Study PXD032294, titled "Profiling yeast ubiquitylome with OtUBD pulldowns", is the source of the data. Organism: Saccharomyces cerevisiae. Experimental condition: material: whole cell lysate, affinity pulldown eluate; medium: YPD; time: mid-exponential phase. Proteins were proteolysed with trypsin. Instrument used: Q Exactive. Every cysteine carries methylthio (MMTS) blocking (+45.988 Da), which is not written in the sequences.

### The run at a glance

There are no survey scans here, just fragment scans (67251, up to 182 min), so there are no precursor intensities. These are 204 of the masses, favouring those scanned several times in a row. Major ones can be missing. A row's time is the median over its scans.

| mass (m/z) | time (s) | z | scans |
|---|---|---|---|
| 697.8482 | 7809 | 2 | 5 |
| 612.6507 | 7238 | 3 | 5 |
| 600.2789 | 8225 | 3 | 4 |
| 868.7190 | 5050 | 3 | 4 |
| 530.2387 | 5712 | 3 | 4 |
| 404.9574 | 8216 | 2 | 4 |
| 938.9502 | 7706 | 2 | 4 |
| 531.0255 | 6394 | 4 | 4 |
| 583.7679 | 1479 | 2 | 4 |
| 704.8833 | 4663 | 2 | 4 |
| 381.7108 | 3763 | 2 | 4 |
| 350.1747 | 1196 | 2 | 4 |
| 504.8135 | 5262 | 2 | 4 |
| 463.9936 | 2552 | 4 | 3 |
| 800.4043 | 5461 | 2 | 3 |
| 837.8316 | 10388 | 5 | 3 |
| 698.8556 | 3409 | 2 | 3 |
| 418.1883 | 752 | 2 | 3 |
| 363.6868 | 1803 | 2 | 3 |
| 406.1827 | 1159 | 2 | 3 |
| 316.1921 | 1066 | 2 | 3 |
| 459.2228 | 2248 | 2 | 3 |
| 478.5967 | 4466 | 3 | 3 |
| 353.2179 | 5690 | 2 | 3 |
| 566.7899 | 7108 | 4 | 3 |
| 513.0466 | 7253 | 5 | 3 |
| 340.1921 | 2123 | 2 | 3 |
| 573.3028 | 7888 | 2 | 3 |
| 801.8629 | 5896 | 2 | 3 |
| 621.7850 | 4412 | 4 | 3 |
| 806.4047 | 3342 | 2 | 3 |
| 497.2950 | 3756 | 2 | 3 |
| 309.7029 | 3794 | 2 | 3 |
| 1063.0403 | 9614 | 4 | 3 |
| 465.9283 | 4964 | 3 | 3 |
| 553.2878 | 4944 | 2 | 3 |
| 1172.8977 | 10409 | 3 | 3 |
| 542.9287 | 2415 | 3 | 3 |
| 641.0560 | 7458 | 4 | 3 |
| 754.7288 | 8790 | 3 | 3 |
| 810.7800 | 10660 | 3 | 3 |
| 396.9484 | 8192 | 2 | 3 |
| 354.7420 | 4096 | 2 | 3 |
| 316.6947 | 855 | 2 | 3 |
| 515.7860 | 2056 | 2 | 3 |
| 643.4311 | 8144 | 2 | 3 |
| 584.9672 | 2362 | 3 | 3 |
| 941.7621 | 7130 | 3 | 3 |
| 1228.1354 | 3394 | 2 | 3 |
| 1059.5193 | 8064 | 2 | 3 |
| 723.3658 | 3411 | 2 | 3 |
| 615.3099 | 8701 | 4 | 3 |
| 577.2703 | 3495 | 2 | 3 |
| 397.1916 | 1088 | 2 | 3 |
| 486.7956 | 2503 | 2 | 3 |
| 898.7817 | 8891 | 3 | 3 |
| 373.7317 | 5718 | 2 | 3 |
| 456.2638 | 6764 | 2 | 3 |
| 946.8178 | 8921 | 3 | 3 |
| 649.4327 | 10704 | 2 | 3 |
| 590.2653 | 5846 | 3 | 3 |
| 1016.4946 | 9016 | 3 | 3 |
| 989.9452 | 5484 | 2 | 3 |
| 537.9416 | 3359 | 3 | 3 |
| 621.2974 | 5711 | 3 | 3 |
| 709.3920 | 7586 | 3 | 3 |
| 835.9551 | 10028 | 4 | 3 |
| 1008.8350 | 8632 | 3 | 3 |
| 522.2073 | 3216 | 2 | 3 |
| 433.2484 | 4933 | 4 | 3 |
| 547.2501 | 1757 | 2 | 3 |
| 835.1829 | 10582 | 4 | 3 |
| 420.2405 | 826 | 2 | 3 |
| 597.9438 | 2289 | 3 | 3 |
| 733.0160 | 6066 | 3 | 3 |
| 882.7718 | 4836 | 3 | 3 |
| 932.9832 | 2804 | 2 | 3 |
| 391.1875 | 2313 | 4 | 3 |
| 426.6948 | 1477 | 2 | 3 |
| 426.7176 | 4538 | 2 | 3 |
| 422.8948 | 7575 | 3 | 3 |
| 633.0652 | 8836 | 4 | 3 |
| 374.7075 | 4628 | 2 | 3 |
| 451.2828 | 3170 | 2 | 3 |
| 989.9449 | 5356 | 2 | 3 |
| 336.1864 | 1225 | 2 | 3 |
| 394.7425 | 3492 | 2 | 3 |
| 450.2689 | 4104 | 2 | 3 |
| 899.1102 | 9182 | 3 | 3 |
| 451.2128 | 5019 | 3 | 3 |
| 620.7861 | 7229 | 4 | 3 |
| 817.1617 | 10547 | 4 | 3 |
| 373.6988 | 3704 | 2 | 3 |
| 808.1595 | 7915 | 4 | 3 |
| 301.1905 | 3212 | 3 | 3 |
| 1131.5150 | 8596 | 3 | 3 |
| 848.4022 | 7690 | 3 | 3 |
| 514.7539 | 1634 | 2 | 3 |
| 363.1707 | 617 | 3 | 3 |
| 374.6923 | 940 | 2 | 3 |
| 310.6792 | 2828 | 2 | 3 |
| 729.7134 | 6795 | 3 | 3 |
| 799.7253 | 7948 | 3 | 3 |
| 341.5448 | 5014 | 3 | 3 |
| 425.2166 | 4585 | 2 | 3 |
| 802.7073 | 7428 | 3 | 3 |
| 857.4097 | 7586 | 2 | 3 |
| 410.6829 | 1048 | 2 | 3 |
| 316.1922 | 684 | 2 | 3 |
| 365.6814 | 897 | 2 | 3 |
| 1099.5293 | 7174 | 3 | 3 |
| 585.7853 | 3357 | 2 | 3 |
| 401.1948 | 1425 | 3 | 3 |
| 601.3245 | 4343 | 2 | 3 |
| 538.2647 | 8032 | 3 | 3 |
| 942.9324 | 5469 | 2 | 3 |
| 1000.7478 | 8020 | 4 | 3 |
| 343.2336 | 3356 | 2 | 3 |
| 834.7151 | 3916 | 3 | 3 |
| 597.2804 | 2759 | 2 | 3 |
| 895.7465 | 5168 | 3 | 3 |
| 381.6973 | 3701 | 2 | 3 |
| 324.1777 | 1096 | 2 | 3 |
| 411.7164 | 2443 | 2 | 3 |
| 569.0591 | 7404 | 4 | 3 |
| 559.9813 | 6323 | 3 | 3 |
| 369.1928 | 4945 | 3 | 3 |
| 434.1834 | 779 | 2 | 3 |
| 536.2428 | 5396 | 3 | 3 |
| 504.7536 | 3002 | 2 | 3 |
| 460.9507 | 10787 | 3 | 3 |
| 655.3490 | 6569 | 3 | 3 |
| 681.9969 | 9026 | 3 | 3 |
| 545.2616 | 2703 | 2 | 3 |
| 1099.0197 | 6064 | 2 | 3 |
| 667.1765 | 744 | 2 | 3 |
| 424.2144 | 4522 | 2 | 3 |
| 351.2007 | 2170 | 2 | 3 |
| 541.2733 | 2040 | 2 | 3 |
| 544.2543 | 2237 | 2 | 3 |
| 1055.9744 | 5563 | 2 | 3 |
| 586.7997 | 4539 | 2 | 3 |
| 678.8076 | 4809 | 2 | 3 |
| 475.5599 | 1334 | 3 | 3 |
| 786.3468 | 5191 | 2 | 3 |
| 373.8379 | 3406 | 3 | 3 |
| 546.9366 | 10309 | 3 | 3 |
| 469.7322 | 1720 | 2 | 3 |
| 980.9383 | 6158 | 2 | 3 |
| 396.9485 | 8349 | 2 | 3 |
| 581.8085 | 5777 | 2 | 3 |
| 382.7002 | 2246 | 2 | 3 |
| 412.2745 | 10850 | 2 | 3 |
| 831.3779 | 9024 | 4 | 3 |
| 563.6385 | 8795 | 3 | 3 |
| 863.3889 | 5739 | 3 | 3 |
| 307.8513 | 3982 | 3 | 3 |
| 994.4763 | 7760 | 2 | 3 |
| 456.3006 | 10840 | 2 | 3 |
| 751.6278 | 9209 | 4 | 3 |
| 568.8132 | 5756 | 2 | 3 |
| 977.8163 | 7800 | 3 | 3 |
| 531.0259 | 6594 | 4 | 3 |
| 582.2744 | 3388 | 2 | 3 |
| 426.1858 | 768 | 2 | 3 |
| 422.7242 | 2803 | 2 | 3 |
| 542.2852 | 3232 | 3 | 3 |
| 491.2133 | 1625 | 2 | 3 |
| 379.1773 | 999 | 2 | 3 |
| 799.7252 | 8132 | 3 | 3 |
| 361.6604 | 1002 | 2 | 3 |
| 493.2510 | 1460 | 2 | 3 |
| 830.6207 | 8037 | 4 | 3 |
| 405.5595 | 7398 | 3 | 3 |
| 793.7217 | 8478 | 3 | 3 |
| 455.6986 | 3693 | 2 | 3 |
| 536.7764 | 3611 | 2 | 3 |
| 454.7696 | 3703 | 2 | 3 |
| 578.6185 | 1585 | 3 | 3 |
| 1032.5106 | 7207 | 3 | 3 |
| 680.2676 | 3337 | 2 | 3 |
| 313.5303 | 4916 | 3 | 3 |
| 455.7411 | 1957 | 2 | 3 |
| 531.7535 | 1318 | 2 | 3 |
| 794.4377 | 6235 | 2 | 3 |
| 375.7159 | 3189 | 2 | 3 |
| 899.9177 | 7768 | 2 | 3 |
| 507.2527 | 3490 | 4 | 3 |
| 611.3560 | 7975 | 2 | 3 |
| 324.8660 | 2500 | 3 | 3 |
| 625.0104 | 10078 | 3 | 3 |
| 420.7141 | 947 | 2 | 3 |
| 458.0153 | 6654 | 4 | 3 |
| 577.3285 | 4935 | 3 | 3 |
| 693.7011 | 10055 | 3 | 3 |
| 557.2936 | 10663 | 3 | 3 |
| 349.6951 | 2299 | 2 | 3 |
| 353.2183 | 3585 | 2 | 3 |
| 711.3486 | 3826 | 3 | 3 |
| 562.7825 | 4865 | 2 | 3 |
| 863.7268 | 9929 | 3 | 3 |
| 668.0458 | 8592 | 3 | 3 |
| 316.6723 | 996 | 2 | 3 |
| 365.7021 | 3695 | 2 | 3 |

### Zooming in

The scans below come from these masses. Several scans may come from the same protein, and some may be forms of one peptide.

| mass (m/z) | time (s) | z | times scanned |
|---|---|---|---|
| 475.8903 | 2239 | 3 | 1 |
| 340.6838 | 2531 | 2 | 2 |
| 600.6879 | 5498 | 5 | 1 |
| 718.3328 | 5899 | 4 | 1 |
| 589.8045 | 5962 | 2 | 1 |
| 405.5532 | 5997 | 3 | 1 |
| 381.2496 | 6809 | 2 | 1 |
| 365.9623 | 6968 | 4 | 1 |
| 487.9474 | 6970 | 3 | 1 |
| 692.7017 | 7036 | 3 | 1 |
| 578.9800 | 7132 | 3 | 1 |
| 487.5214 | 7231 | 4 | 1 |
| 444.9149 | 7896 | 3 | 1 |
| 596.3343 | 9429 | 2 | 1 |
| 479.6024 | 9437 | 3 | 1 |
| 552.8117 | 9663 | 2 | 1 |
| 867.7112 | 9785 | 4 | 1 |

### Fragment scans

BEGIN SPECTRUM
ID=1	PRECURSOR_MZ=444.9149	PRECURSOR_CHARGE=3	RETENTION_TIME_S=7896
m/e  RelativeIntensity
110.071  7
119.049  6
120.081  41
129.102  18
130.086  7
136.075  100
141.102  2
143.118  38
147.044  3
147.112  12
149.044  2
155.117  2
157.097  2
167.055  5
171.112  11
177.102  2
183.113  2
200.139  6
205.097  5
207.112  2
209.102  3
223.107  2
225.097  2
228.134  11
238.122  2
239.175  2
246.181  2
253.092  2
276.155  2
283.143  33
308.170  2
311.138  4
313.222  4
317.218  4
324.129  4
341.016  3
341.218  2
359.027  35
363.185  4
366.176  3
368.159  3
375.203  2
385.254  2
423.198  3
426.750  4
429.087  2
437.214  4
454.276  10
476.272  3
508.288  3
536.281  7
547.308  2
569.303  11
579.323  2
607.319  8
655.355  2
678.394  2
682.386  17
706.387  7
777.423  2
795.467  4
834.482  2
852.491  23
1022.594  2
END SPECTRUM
Top hit: YFGLGLLDHAVK
Conf.: 99%
Matched peaks: 110.071 [Imm-H], 120.081 [Imm-F], 129.102 [y1-H2O], 130.086 [y1-NH3], 136.075 [Imm-Y], 143.118 [GL-CO internal], 147.112 [y1], 171.112 [GL internal], 177.102 [FG-CO internal], 205.097 [FG internal], 209.102 [HA internal], 225.097 [DH-CO internal], 228.134 [GLG internal], 246.181 [y2], 253.092 [DH internal], 283.143 [a2], 308.170 [HAV internal], 311.138 [b2], 317.218 [y3], 324.129 [DHA internal], 341.218 [GLGL internal], 366.176 [LDH internal], 368.159 [b3], 375.203 [FGLG internal], 423.198 [DHAV internal], 426.750 [y8 2+], 437.214 [LDHA internal], 454.276 [y4], 569.303 [y5], 682.386 [y6], 795.467 [y7], 834.482 [y8-H2O], 852.491 [y8], 1022.594 [y10]

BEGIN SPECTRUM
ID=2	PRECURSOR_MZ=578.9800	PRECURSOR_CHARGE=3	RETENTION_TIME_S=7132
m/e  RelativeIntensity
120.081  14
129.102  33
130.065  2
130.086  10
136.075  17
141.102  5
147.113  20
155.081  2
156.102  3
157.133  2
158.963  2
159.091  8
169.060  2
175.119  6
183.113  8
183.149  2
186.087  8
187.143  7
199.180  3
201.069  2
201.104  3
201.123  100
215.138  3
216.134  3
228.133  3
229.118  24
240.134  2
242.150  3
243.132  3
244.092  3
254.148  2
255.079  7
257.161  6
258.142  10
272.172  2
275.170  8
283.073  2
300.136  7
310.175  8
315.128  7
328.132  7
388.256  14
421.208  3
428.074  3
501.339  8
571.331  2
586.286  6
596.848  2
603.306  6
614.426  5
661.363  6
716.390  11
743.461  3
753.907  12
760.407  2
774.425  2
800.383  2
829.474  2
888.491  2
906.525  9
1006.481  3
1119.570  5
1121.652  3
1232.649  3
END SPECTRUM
Top hit: DLANEASKYEIILQK
Conf.: 99%
Matched peaks: 129.102 [y1-H2O], 130.086 [y1-NH3], 136.075 [Imm-Y], 147.113 [y1], 186.087 [AN internal], 201.123 [a2], 215.138 [EI-CO internal], 216.134 [SK internal], 229.118 [b2], 242.150 [LQ internal], 243.132 [EI internal], 244.092 [NE internal], 257.161 [y2-H2O], 258.142 [y2-NH3], 275.170 [y2], 315.128 [ANE internal], 388.256 [y3], 421.208 [KYE internal], 501.339 [y4], 596.848 [y10 2+], 614.426 [y5], 661.363 [y11 2+], 743.461 [y6], 753.907 [y13 2+], 906.525 [y7], 1121.652 [y9]

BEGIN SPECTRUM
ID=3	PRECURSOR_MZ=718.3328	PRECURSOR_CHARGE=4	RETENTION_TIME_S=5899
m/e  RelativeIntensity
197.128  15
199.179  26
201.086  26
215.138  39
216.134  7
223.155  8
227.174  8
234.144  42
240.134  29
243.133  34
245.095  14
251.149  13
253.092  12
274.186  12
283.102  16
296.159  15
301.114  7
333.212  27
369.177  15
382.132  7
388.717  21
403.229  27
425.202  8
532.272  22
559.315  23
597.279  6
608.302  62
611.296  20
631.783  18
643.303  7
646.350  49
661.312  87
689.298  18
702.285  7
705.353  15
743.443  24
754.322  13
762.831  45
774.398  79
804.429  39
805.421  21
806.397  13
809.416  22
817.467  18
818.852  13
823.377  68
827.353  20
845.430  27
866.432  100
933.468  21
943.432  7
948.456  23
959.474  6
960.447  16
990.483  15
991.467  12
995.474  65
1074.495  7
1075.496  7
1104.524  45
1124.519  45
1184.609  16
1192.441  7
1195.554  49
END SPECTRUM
Top hit: LIEHDPVEGNLEFDSTNHPDYDVSK
Conf.: 99%
Matched peaks: 199.179 [a2], 216.134 [y2-H2O], 227.174 [b2], 234.144 [y2], 283.102 [EGN-H2O internal], 301.114 [EGN internal], 333.212 [y3], 382.132 [EHD internal], 608.302 [b5], 611.296 [y5], 631.783 [y11 2+], 689.298 [y12 2+], 705.353 [b6], 754.322 [y13-NH3 2+], 762.831 [y13 2+], 804.429 [b7], 818.852 [y14-NH3 2+], 823.377 [y7], 827.353 [y14 2+], 933.468 [b8], 960.447 [y8], 990.483 [b9], 1074.495 [y9], 1075.496 [y9 isotope], 1104.524 [b10]

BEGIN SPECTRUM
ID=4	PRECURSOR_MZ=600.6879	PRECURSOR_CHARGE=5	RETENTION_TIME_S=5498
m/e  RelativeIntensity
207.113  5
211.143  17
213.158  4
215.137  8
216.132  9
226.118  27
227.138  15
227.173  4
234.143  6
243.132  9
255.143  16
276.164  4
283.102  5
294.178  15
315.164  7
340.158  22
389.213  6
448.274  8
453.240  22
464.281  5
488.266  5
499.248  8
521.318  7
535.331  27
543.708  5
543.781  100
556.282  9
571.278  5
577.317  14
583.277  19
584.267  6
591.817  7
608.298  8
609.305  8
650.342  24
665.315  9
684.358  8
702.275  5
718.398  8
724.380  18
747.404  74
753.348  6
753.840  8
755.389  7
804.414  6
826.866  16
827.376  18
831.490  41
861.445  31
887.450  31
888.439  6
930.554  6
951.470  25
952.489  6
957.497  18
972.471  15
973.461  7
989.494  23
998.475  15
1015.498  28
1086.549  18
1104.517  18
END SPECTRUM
Top hit: LIEHDPVEGNLEFDSTNHPDYDVSKK isolated at M+1
Conf.: 90%
Matched peaks: 227.173 [b2], 608.298 [b5], 609.305 [b11 2+], 665.315 [b12-NH3 2+], 753.348 [y13 2+], 804.414 [b7], 826.866 [y14 2+], 951.470 [y8], 972.471 [b9-H2O], 1104.517 [b10]

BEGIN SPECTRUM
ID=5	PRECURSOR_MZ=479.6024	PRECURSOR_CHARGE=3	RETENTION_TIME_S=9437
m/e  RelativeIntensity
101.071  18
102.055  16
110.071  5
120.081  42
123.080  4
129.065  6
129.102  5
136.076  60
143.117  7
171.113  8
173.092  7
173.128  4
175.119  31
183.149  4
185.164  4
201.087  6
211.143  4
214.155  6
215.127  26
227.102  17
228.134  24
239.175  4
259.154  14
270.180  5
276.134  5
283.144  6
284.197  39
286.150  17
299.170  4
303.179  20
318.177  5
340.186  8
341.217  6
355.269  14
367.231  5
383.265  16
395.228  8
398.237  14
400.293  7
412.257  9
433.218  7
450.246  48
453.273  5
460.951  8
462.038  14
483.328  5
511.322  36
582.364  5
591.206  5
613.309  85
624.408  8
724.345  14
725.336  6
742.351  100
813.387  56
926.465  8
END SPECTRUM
Top hit: LGIVQIAEYFQR
Conf.: 99%
Matched peaks: 101.071 [Imm-Q], 102.055 [Imm-E], 120.081 [Imm-F], 136.076 [Imm-Y], 143.117 [a2], 171.113 [b2], 173.092 [AE-CO internal], 175.119 [y1], 201.087 [AE internal], 228.134 [VQ internal], 270.180 [GIV internal], 276.134 [FQ internal], 284.197 [b3], 286.150 [y2-NH3], 303.179 [y2], 341.217 [IVQ internal], 355.269 [a4], 383.265 [b4], 398.237 [GIVQ internal], 412.257 [VQIA internal], 433.218 [y3-NH3], 450.246 [y3], 483.328 [a5], 511.322 [b5], 613.309 [y4], 624.408 [b6], 724.345 [y5-H2O], 742.351 [y5], 813.387 [y6], 926.465 [y7]

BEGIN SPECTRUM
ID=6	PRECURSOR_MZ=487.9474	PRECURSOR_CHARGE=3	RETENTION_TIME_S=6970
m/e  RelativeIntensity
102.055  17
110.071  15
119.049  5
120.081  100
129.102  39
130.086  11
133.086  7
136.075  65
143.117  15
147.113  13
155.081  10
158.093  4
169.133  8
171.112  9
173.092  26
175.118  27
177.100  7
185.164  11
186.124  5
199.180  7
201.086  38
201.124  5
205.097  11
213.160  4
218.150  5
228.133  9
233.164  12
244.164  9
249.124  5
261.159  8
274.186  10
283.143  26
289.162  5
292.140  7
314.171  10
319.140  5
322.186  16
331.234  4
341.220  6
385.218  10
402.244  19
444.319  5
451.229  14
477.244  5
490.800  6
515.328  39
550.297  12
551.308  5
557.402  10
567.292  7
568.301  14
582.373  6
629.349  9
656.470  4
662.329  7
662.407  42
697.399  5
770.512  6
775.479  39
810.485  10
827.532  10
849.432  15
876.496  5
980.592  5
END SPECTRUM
Top hit: YFGLGLLDHAVKK isolated at M+1
Conf.: 80%
Matched peaks: 110.071 [Imm-H], 120.081 [Imm-F], 129.102 [y1-H2O], 130.086 [y1-NH3], 136.075 [Imm-Y], 147.113 [y1], 228.133 [GLG internal], 283.143 [a2], 341.220 [GLGL internal], 490.800 [y9 2+], 582.373 [y5], 697.399 [y6], 810.485 [y7], 980.592 [y9]

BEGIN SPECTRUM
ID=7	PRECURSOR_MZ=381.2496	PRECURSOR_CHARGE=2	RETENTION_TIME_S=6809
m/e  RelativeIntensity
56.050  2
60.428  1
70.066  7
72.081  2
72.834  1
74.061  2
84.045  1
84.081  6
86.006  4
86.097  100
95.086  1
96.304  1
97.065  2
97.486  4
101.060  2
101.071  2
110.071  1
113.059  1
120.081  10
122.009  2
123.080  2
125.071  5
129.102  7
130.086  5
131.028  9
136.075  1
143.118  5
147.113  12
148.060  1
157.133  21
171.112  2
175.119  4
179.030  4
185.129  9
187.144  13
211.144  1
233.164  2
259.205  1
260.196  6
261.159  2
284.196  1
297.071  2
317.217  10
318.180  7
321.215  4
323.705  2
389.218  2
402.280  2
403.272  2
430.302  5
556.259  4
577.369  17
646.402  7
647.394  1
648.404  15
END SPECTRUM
Top hit: LAFLGIK
Conf.: 99%
Matched peaks: 84.081 [Imm-K-NH3], 86.097 [Imm-L/I], 120.081 [Imm-F], 129.102 [y1-H2O], 130.086 [y1-NH3], 143.118 [LG-CO internal], 147.113 [y1], 157.133 [a2], 171.112 [LG internal], 185.129 [b2], 233.164 [FL-CO internal], 260.196 [y2], 261.159 [FL internal], 284.196 [LGI internal], 317.217 [y3], 318.180 [FLG internal], 389.218 [AFLG internal], 430.302 [y4], 577.369 [y5], 648.404 [y6]

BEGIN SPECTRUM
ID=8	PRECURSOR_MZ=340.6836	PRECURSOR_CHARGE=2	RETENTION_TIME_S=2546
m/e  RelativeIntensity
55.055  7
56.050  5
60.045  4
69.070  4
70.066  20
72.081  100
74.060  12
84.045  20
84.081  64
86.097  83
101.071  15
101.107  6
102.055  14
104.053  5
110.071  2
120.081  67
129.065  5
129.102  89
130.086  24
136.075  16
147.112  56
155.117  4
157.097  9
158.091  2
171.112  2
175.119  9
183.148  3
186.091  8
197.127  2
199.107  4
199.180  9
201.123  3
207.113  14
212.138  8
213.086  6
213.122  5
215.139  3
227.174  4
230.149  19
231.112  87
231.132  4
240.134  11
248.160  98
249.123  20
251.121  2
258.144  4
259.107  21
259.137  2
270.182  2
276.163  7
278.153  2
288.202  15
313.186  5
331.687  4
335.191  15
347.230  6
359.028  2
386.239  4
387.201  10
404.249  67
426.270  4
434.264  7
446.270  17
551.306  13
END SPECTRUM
Top hit: unknown

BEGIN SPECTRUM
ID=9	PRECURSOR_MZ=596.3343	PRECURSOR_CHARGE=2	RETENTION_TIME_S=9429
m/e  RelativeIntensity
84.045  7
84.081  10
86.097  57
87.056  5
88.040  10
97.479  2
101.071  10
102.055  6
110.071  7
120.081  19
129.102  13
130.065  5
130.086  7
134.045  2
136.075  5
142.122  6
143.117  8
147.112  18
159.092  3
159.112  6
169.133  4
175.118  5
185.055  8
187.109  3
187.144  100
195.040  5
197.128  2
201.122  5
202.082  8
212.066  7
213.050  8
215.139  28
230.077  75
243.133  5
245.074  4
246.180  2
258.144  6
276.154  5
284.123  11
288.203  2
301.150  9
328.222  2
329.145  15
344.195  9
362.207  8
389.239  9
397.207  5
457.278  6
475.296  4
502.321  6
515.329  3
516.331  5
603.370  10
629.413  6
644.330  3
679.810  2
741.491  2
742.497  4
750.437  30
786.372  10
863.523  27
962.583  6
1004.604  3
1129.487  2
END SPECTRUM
Top hit: DNVLFTLLEK
Conf.: 99%
Matched peaks: 84.045 [Imm-E-H2O], 84.081 [Imm-K-NH3], 86.097 [Imm-L/I], 87.056 [Imm-N], 88.040 [a1], 102.055 [Imm-E], 120.081 [Imm-F], 129.102 [y1-H2O], 130.086 [y1-NH3], 147.112 [y1], 187.144 [TL-CO internal], 197.128 [TL-H2O internal], 202.082 [a2], 212.066 [b2-H2O], 213.050 [b2-NH3], 215.139 [TL internal], 230.077 [b2], 243.133 [LE internal], 258.144 [y2-H2O], 276.154 [y2], 301.150 [a3], 328.222 [TLL internal], 329.145 [b3], 344.195 [LFT-H2O internal], 362.207 [LFT internal], 389.239 [y3], 502.321 [y4], 603.370 [y5], 750.437 [y6], 863.523 [y7], 962.583 [y8]

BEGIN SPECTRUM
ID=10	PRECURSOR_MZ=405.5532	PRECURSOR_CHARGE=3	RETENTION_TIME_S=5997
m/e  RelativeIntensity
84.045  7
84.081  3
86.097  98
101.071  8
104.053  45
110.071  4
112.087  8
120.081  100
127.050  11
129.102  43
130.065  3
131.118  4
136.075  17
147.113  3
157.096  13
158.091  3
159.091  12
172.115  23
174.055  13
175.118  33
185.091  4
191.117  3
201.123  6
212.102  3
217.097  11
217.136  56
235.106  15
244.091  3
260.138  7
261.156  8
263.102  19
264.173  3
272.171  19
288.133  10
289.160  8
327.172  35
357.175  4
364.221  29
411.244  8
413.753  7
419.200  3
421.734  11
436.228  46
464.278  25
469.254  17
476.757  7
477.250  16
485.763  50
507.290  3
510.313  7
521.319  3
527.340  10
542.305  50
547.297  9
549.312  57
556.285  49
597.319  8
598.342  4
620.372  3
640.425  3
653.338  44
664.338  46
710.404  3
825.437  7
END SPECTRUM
Top hit: MLQDLWRPR
Conf.: 99%
Matched peaks: 84.045 [Imm-Q-NH3], 86.097 [Imm-L/I], 101.071 [Imm-Q], 104.053 [Imm-M], 112.087 [Imm-R-NH3], 158.091 [y1-NH3], 159.091 [Imm-W], 175.118 [y1], 217.136 [a2], 272.171 [y2], 357.175 [LQD internal], 364.221 [y5 2+], 411.244 [y3-NH3], 421.734 [y6 2+], 476.757 [y7-H2O 2+], 477.250 [y7-NH3 2+], 485.763 [y7 2+], 542.305 [y8 2+], 597.319 [y4-NH3], 710.404 [y5-NH3], 825.437 [y6-NH3]

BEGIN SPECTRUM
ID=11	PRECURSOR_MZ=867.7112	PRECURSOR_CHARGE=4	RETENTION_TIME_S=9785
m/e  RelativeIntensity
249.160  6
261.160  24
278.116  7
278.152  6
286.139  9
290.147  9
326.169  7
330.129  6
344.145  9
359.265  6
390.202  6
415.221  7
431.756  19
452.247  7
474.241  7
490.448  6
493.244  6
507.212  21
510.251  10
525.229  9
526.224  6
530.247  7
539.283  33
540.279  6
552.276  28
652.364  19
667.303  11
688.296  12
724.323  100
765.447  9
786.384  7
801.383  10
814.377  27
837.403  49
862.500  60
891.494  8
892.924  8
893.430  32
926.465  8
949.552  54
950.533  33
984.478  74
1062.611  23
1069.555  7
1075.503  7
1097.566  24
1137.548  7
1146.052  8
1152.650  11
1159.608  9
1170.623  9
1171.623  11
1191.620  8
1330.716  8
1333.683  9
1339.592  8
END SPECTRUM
Top hit: SLVDDLYSQYTESKPHVLSQILSPLISAYAK isolated at M+2
Conf.: 90%
Matched peaks: 330.129 [VDD internal], 344.145 [DDL internal], 415.221 [b4], 431.756 [y8 2+], 452.247 [y4], 530.247 [b5], 539.283 [y5], 652.364 [y6], 765.447 [y7], 862.500 [y8], 893.430 [b8], 949.552 [y9], 1062.611 [y10], 1137.548 [b20-NH3 2+], 1146.052 [b20 2+], 1330.716 [y24 2+]

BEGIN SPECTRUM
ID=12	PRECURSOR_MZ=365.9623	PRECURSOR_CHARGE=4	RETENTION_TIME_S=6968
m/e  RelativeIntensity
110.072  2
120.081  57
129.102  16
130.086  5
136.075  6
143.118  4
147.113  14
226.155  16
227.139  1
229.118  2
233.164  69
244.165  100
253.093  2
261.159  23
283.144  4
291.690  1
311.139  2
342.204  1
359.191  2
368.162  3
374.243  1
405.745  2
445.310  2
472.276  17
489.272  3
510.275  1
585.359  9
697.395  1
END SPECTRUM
Compared with scan 1, this peptide measures about 128.10 Da heavier. Shared peaks include scan 1's b2, b3 and y1. Moved by the same mass: that scan's y3 to 445.310 (y4 here), y5 to 697.395 (y6 here).
Top hit: YFGLGLLDHAVKK
Conf.: 99%
Matched peaks: 110.072 [Imm-H], 120.081 [Imm-F], 129.102 [y1-H2O], 130.086 [y1-NH3], 136.075 [Imm-Y], 147.113 [y1], 283.144 [a2], 291.690 [y5 2+], 311.139 [b2], 342.204 [LLD internal], 368.162 [b3], 405.745 [y7 2+], 445.310 [y4], 697.395 [y6]

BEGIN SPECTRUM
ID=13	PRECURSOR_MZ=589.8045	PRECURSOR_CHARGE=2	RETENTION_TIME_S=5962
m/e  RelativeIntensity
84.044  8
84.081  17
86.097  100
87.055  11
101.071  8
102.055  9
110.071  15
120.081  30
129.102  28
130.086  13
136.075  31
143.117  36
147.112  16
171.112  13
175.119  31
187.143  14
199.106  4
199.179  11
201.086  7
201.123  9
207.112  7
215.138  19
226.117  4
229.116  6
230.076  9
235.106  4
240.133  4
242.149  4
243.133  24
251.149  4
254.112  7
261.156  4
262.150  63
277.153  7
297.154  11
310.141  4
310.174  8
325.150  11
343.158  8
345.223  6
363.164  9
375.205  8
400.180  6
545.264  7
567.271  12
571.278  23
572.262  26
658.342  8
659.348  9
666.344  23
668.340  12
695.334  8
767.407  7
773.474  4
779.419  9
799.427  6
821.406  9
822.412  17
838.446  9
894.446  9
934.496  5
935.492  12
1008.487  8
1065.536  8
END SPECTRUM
Top hit: GLNDLVEQYK
Conf.: 99%
Matched peaks: 84.044 [Imm-E-H2O], 84.081 [Imm-K-NH3], 86.097 [Imm-L/I], 87.055 [Imm-N], 101.071 [Imm-Q], 102.055 [Imm-E], 129.102 [y1-H2O], 130.086 [y1-NH3], 136.075 [Imm-Y], 143.117 [a2], 147.112 [y1], 171.112 [b2], 310.174 [y2], 343.158 [LND internal], 400.180 [b4], 567.271 [y4], 666.344 [y5], 779.419 [y6], 894.446 [y7], 1008.487 [y8]

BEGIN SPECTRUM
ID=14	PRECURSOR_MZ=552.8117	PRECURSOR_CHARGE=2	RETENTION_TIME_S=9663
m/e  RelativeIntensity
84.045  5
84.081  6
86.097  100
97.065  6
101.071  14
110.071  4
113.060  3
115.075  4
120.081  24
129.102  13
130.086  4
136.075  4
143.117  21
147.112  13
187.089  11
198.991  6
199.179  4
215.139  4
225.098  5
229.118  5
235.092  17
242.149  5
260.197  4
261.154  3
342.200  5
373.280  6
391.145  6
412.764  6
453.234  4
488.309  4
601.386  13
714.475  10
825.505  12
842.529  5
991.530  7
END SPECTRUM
Top hit: LCQLLDILK
Conf.: 99%
Matched peaks: 84.045 [Imm-Q-NH3], 84.081 [Imm-K-NH3], 86.097 [Imm-L/I], 101.071 [Imm-Q], 129.102 [y1-H2O], 130.086 [y1-NH3], 147.112 [y1], 229.118 [LD internal], 235.092 [a2], 242.149 [QL internal], 260.197 [y2], 342.200 [LLD internal], 373.280 [y3], 391.145 [b3], 412.764 [y7-H2O 2+], 488.309 [y4], 601.386 [y5], 714.475 [y6], 825.505 [y7-NH3], 842.529 [y7], 991.530 [y8]

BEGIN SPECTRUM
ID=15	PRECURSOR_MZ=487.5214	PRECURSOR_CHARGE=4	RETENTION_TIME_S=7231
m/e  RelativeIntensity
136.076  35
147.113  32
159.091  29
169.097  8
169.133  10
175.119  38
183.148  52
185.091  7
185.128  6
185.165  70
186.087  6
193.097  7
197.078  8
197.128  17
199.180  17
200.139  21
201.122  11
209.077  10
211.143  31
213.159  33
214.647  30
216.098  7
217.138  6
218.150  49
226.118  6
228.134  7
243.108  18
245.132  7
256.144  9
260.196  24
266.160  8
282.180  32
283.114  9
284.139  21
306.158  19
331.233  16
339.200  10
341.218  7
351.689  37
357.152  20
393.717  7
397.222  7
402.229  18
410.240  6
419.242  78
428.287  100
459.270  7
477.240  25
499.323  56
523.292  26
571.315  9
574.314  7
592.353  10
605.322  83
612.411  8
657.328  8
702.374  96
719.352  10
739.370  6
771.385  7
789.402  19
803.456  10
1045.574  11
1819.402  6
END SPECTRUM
Top hit: HKPVVNQIEISPWIMR
Conf.: 99%
Matched peaks: 159.091 [Imm-W], 175.119 [y1], 266.160 [b2], 306.158 [y2], 351.689 [y5 2+], 393.717 [b7-NH3 2+], 397.222 [PWI internal], 402.229 [b7 2+], 410.240 [PVVN internal], 419.242 [y3], 523.292 [b9 2+], 571.315 [b10-NH3 2+], 605.322 [y4], 702.374 [y5], 789.402 [y6], 803.456 [b7], 1045.574 [b9]

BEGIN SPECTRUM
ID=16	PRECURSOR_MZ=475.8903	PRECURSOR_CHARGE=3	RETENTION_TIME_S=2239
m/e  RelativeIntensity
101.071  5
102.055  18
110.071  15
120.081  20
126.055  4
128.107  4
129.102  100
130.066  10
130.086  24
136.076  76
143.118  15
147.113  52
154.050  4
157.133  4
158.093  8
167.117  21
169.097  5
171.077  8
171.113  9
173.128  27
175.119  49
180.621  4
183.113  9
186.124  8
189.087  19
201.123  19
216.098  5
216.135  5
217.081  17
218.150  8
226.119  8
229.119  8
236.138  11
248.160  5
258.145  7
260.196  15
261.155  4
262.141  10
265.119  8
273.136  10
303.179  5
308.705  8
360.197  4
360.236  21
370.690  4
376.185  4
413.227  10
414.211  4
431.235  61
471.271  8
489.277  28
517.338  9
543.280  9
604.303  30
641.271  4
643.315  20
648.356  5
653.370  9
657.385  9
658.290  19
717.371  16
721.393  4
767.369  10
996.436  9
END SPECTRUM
Top hit: KNWNDYDEGKR isolated at M+1
Conf.: 99%
Matched peaks: 102.055 [Imm-E], 136.076 [Imm-Y], 158.093 [y1-NH3], 175.119 [y1], 180.621 [y3 2+], 226.119 [b2-NH3], 236.138 [y4-H2O 2+], 360.236 [y3], 471.271 [y4-H2O], 489.277 [y4], 604.303 [y5], 641.271 [b5-NH3], 658.290 [b5], 767.369 [y6], 996.436 [y8]

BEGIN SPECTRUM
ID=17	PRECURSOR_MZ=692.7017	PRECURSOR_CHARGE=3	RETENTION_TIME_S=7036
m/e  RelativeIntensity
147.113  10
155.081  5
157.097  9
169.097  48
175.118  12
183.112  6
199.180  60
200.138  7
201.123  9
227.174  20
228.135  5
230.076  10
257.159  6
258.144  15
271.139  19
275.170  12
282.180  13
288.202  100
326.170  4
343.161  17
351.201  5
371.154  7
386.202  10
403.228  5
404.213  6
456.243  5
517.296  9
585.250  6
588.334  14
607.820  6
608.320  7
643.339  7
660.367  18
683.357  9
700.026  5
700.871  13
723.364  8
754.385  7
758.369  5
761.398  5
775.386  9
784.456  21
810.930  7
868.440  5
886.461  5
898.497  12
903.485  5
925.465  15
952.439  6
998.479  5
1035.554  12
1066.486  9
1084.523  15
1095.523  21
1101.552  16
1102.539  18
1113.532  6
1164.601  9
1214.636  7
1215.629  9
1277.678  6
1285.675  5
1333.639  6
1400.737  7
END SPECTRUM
Top hit: ILNDIETLEHNPVALEQK
Conf.: 99%
Matched peaks: 147.113 [y1], 199.180 [a2], 227.174 [b2], 257.159 [y2-H2O], 258.144 [y2-NH3], 275.170 [y2], 343.161 [LND internal], 386.202 [y3-H2O], 404.213 [y3], 456.243 [b4], 517.296 [y4], 588.334 [y5], 754.385 [y13 2+], 784.456 [y7], 810.930 [y14 2+], 868.440 [y15 2+], 898.497 [y8], 925.465 [y16 2+], 1035.554 [y9], 1164.601 [y10], 1277.678 [y11]

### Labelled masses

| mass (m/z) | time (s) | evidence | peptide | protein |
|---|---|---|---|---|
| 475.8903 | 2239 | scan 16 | KNWNDYDEGKR isolated at M+1 | MSN5 |
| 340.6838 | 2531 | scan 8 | unknown | - |
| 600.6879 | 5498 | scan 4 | LIEHDPVEGNLEFDSTNHPDYDVSKK isolated at M+1 | SRP14 |
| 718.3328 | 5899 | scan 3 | LIEHDPVEGNLEFDSTNHPDYDVSK | SRP14 |
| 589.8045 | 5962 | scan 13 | GLNDLVEQYK | BRR2 |
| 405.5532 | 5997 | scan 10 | MLQDLWRPR | MSN5 |
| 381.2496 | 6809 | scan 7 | LAFLGIK | BRR2 |
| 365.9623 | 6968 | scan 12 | YFGLGLLDHAVKK | MSN5 |
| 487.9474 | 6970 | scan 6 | YFGLGLLDHAVKK isolated at M+1 (uncertain) | MSN5, if the peptide is right |
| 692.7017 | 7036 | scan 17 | ILNDIETLEHNPVALEQK | BRR2 |
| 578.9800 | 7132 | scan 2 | DLANEASKYEIILQK | EXO70 |
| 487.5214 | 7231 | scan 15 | HKPVVNQIEISPWIMR | YJR096W |
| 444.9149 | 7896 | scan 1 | YFGLGLLDHAVK | MSN5 |
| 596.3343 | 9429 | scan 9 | DNVLFTLLEK | MSN5 |
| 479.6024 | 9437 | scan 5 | LGIVQIAEYFQR | MSN5 |
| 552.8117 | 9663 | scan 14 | LCQLLDILK | VPS52 |
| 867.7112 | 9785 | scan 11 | SLVDDLYSQYTESKPHVLSQILSPLISAYAK isolated at M+2 | EXO70 |

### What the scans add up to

- Scans 1, 5, 9, 10, 12 and 16: 6 peptides of Protein MSN5 (MSN5, P52918). These scans cover residues 61-83, 576-585, 707-718 and 775-783 of its 1224 residues. Scan 6 may belong here too.
- Scans 2 and 11: 2 peptides of Exocyst complex component EXO70 (EXO70, P19658). These scans cover residues 76-90 and 255-285 of its 623 residues.
- Scans 3 and 4: 2 peptides of Signal recognition particle subunit SRP14 (SRP14, P38985). These scans cover residues 37-62 of its 146 residues.
- Scans 7, 13 and 17: 3 peptides of Pre-mRNA-splicing helicase BRR2 (BRR2, P32639). These scans cover residues 316-333, 381-390 and 578-584 of its 2163 residues.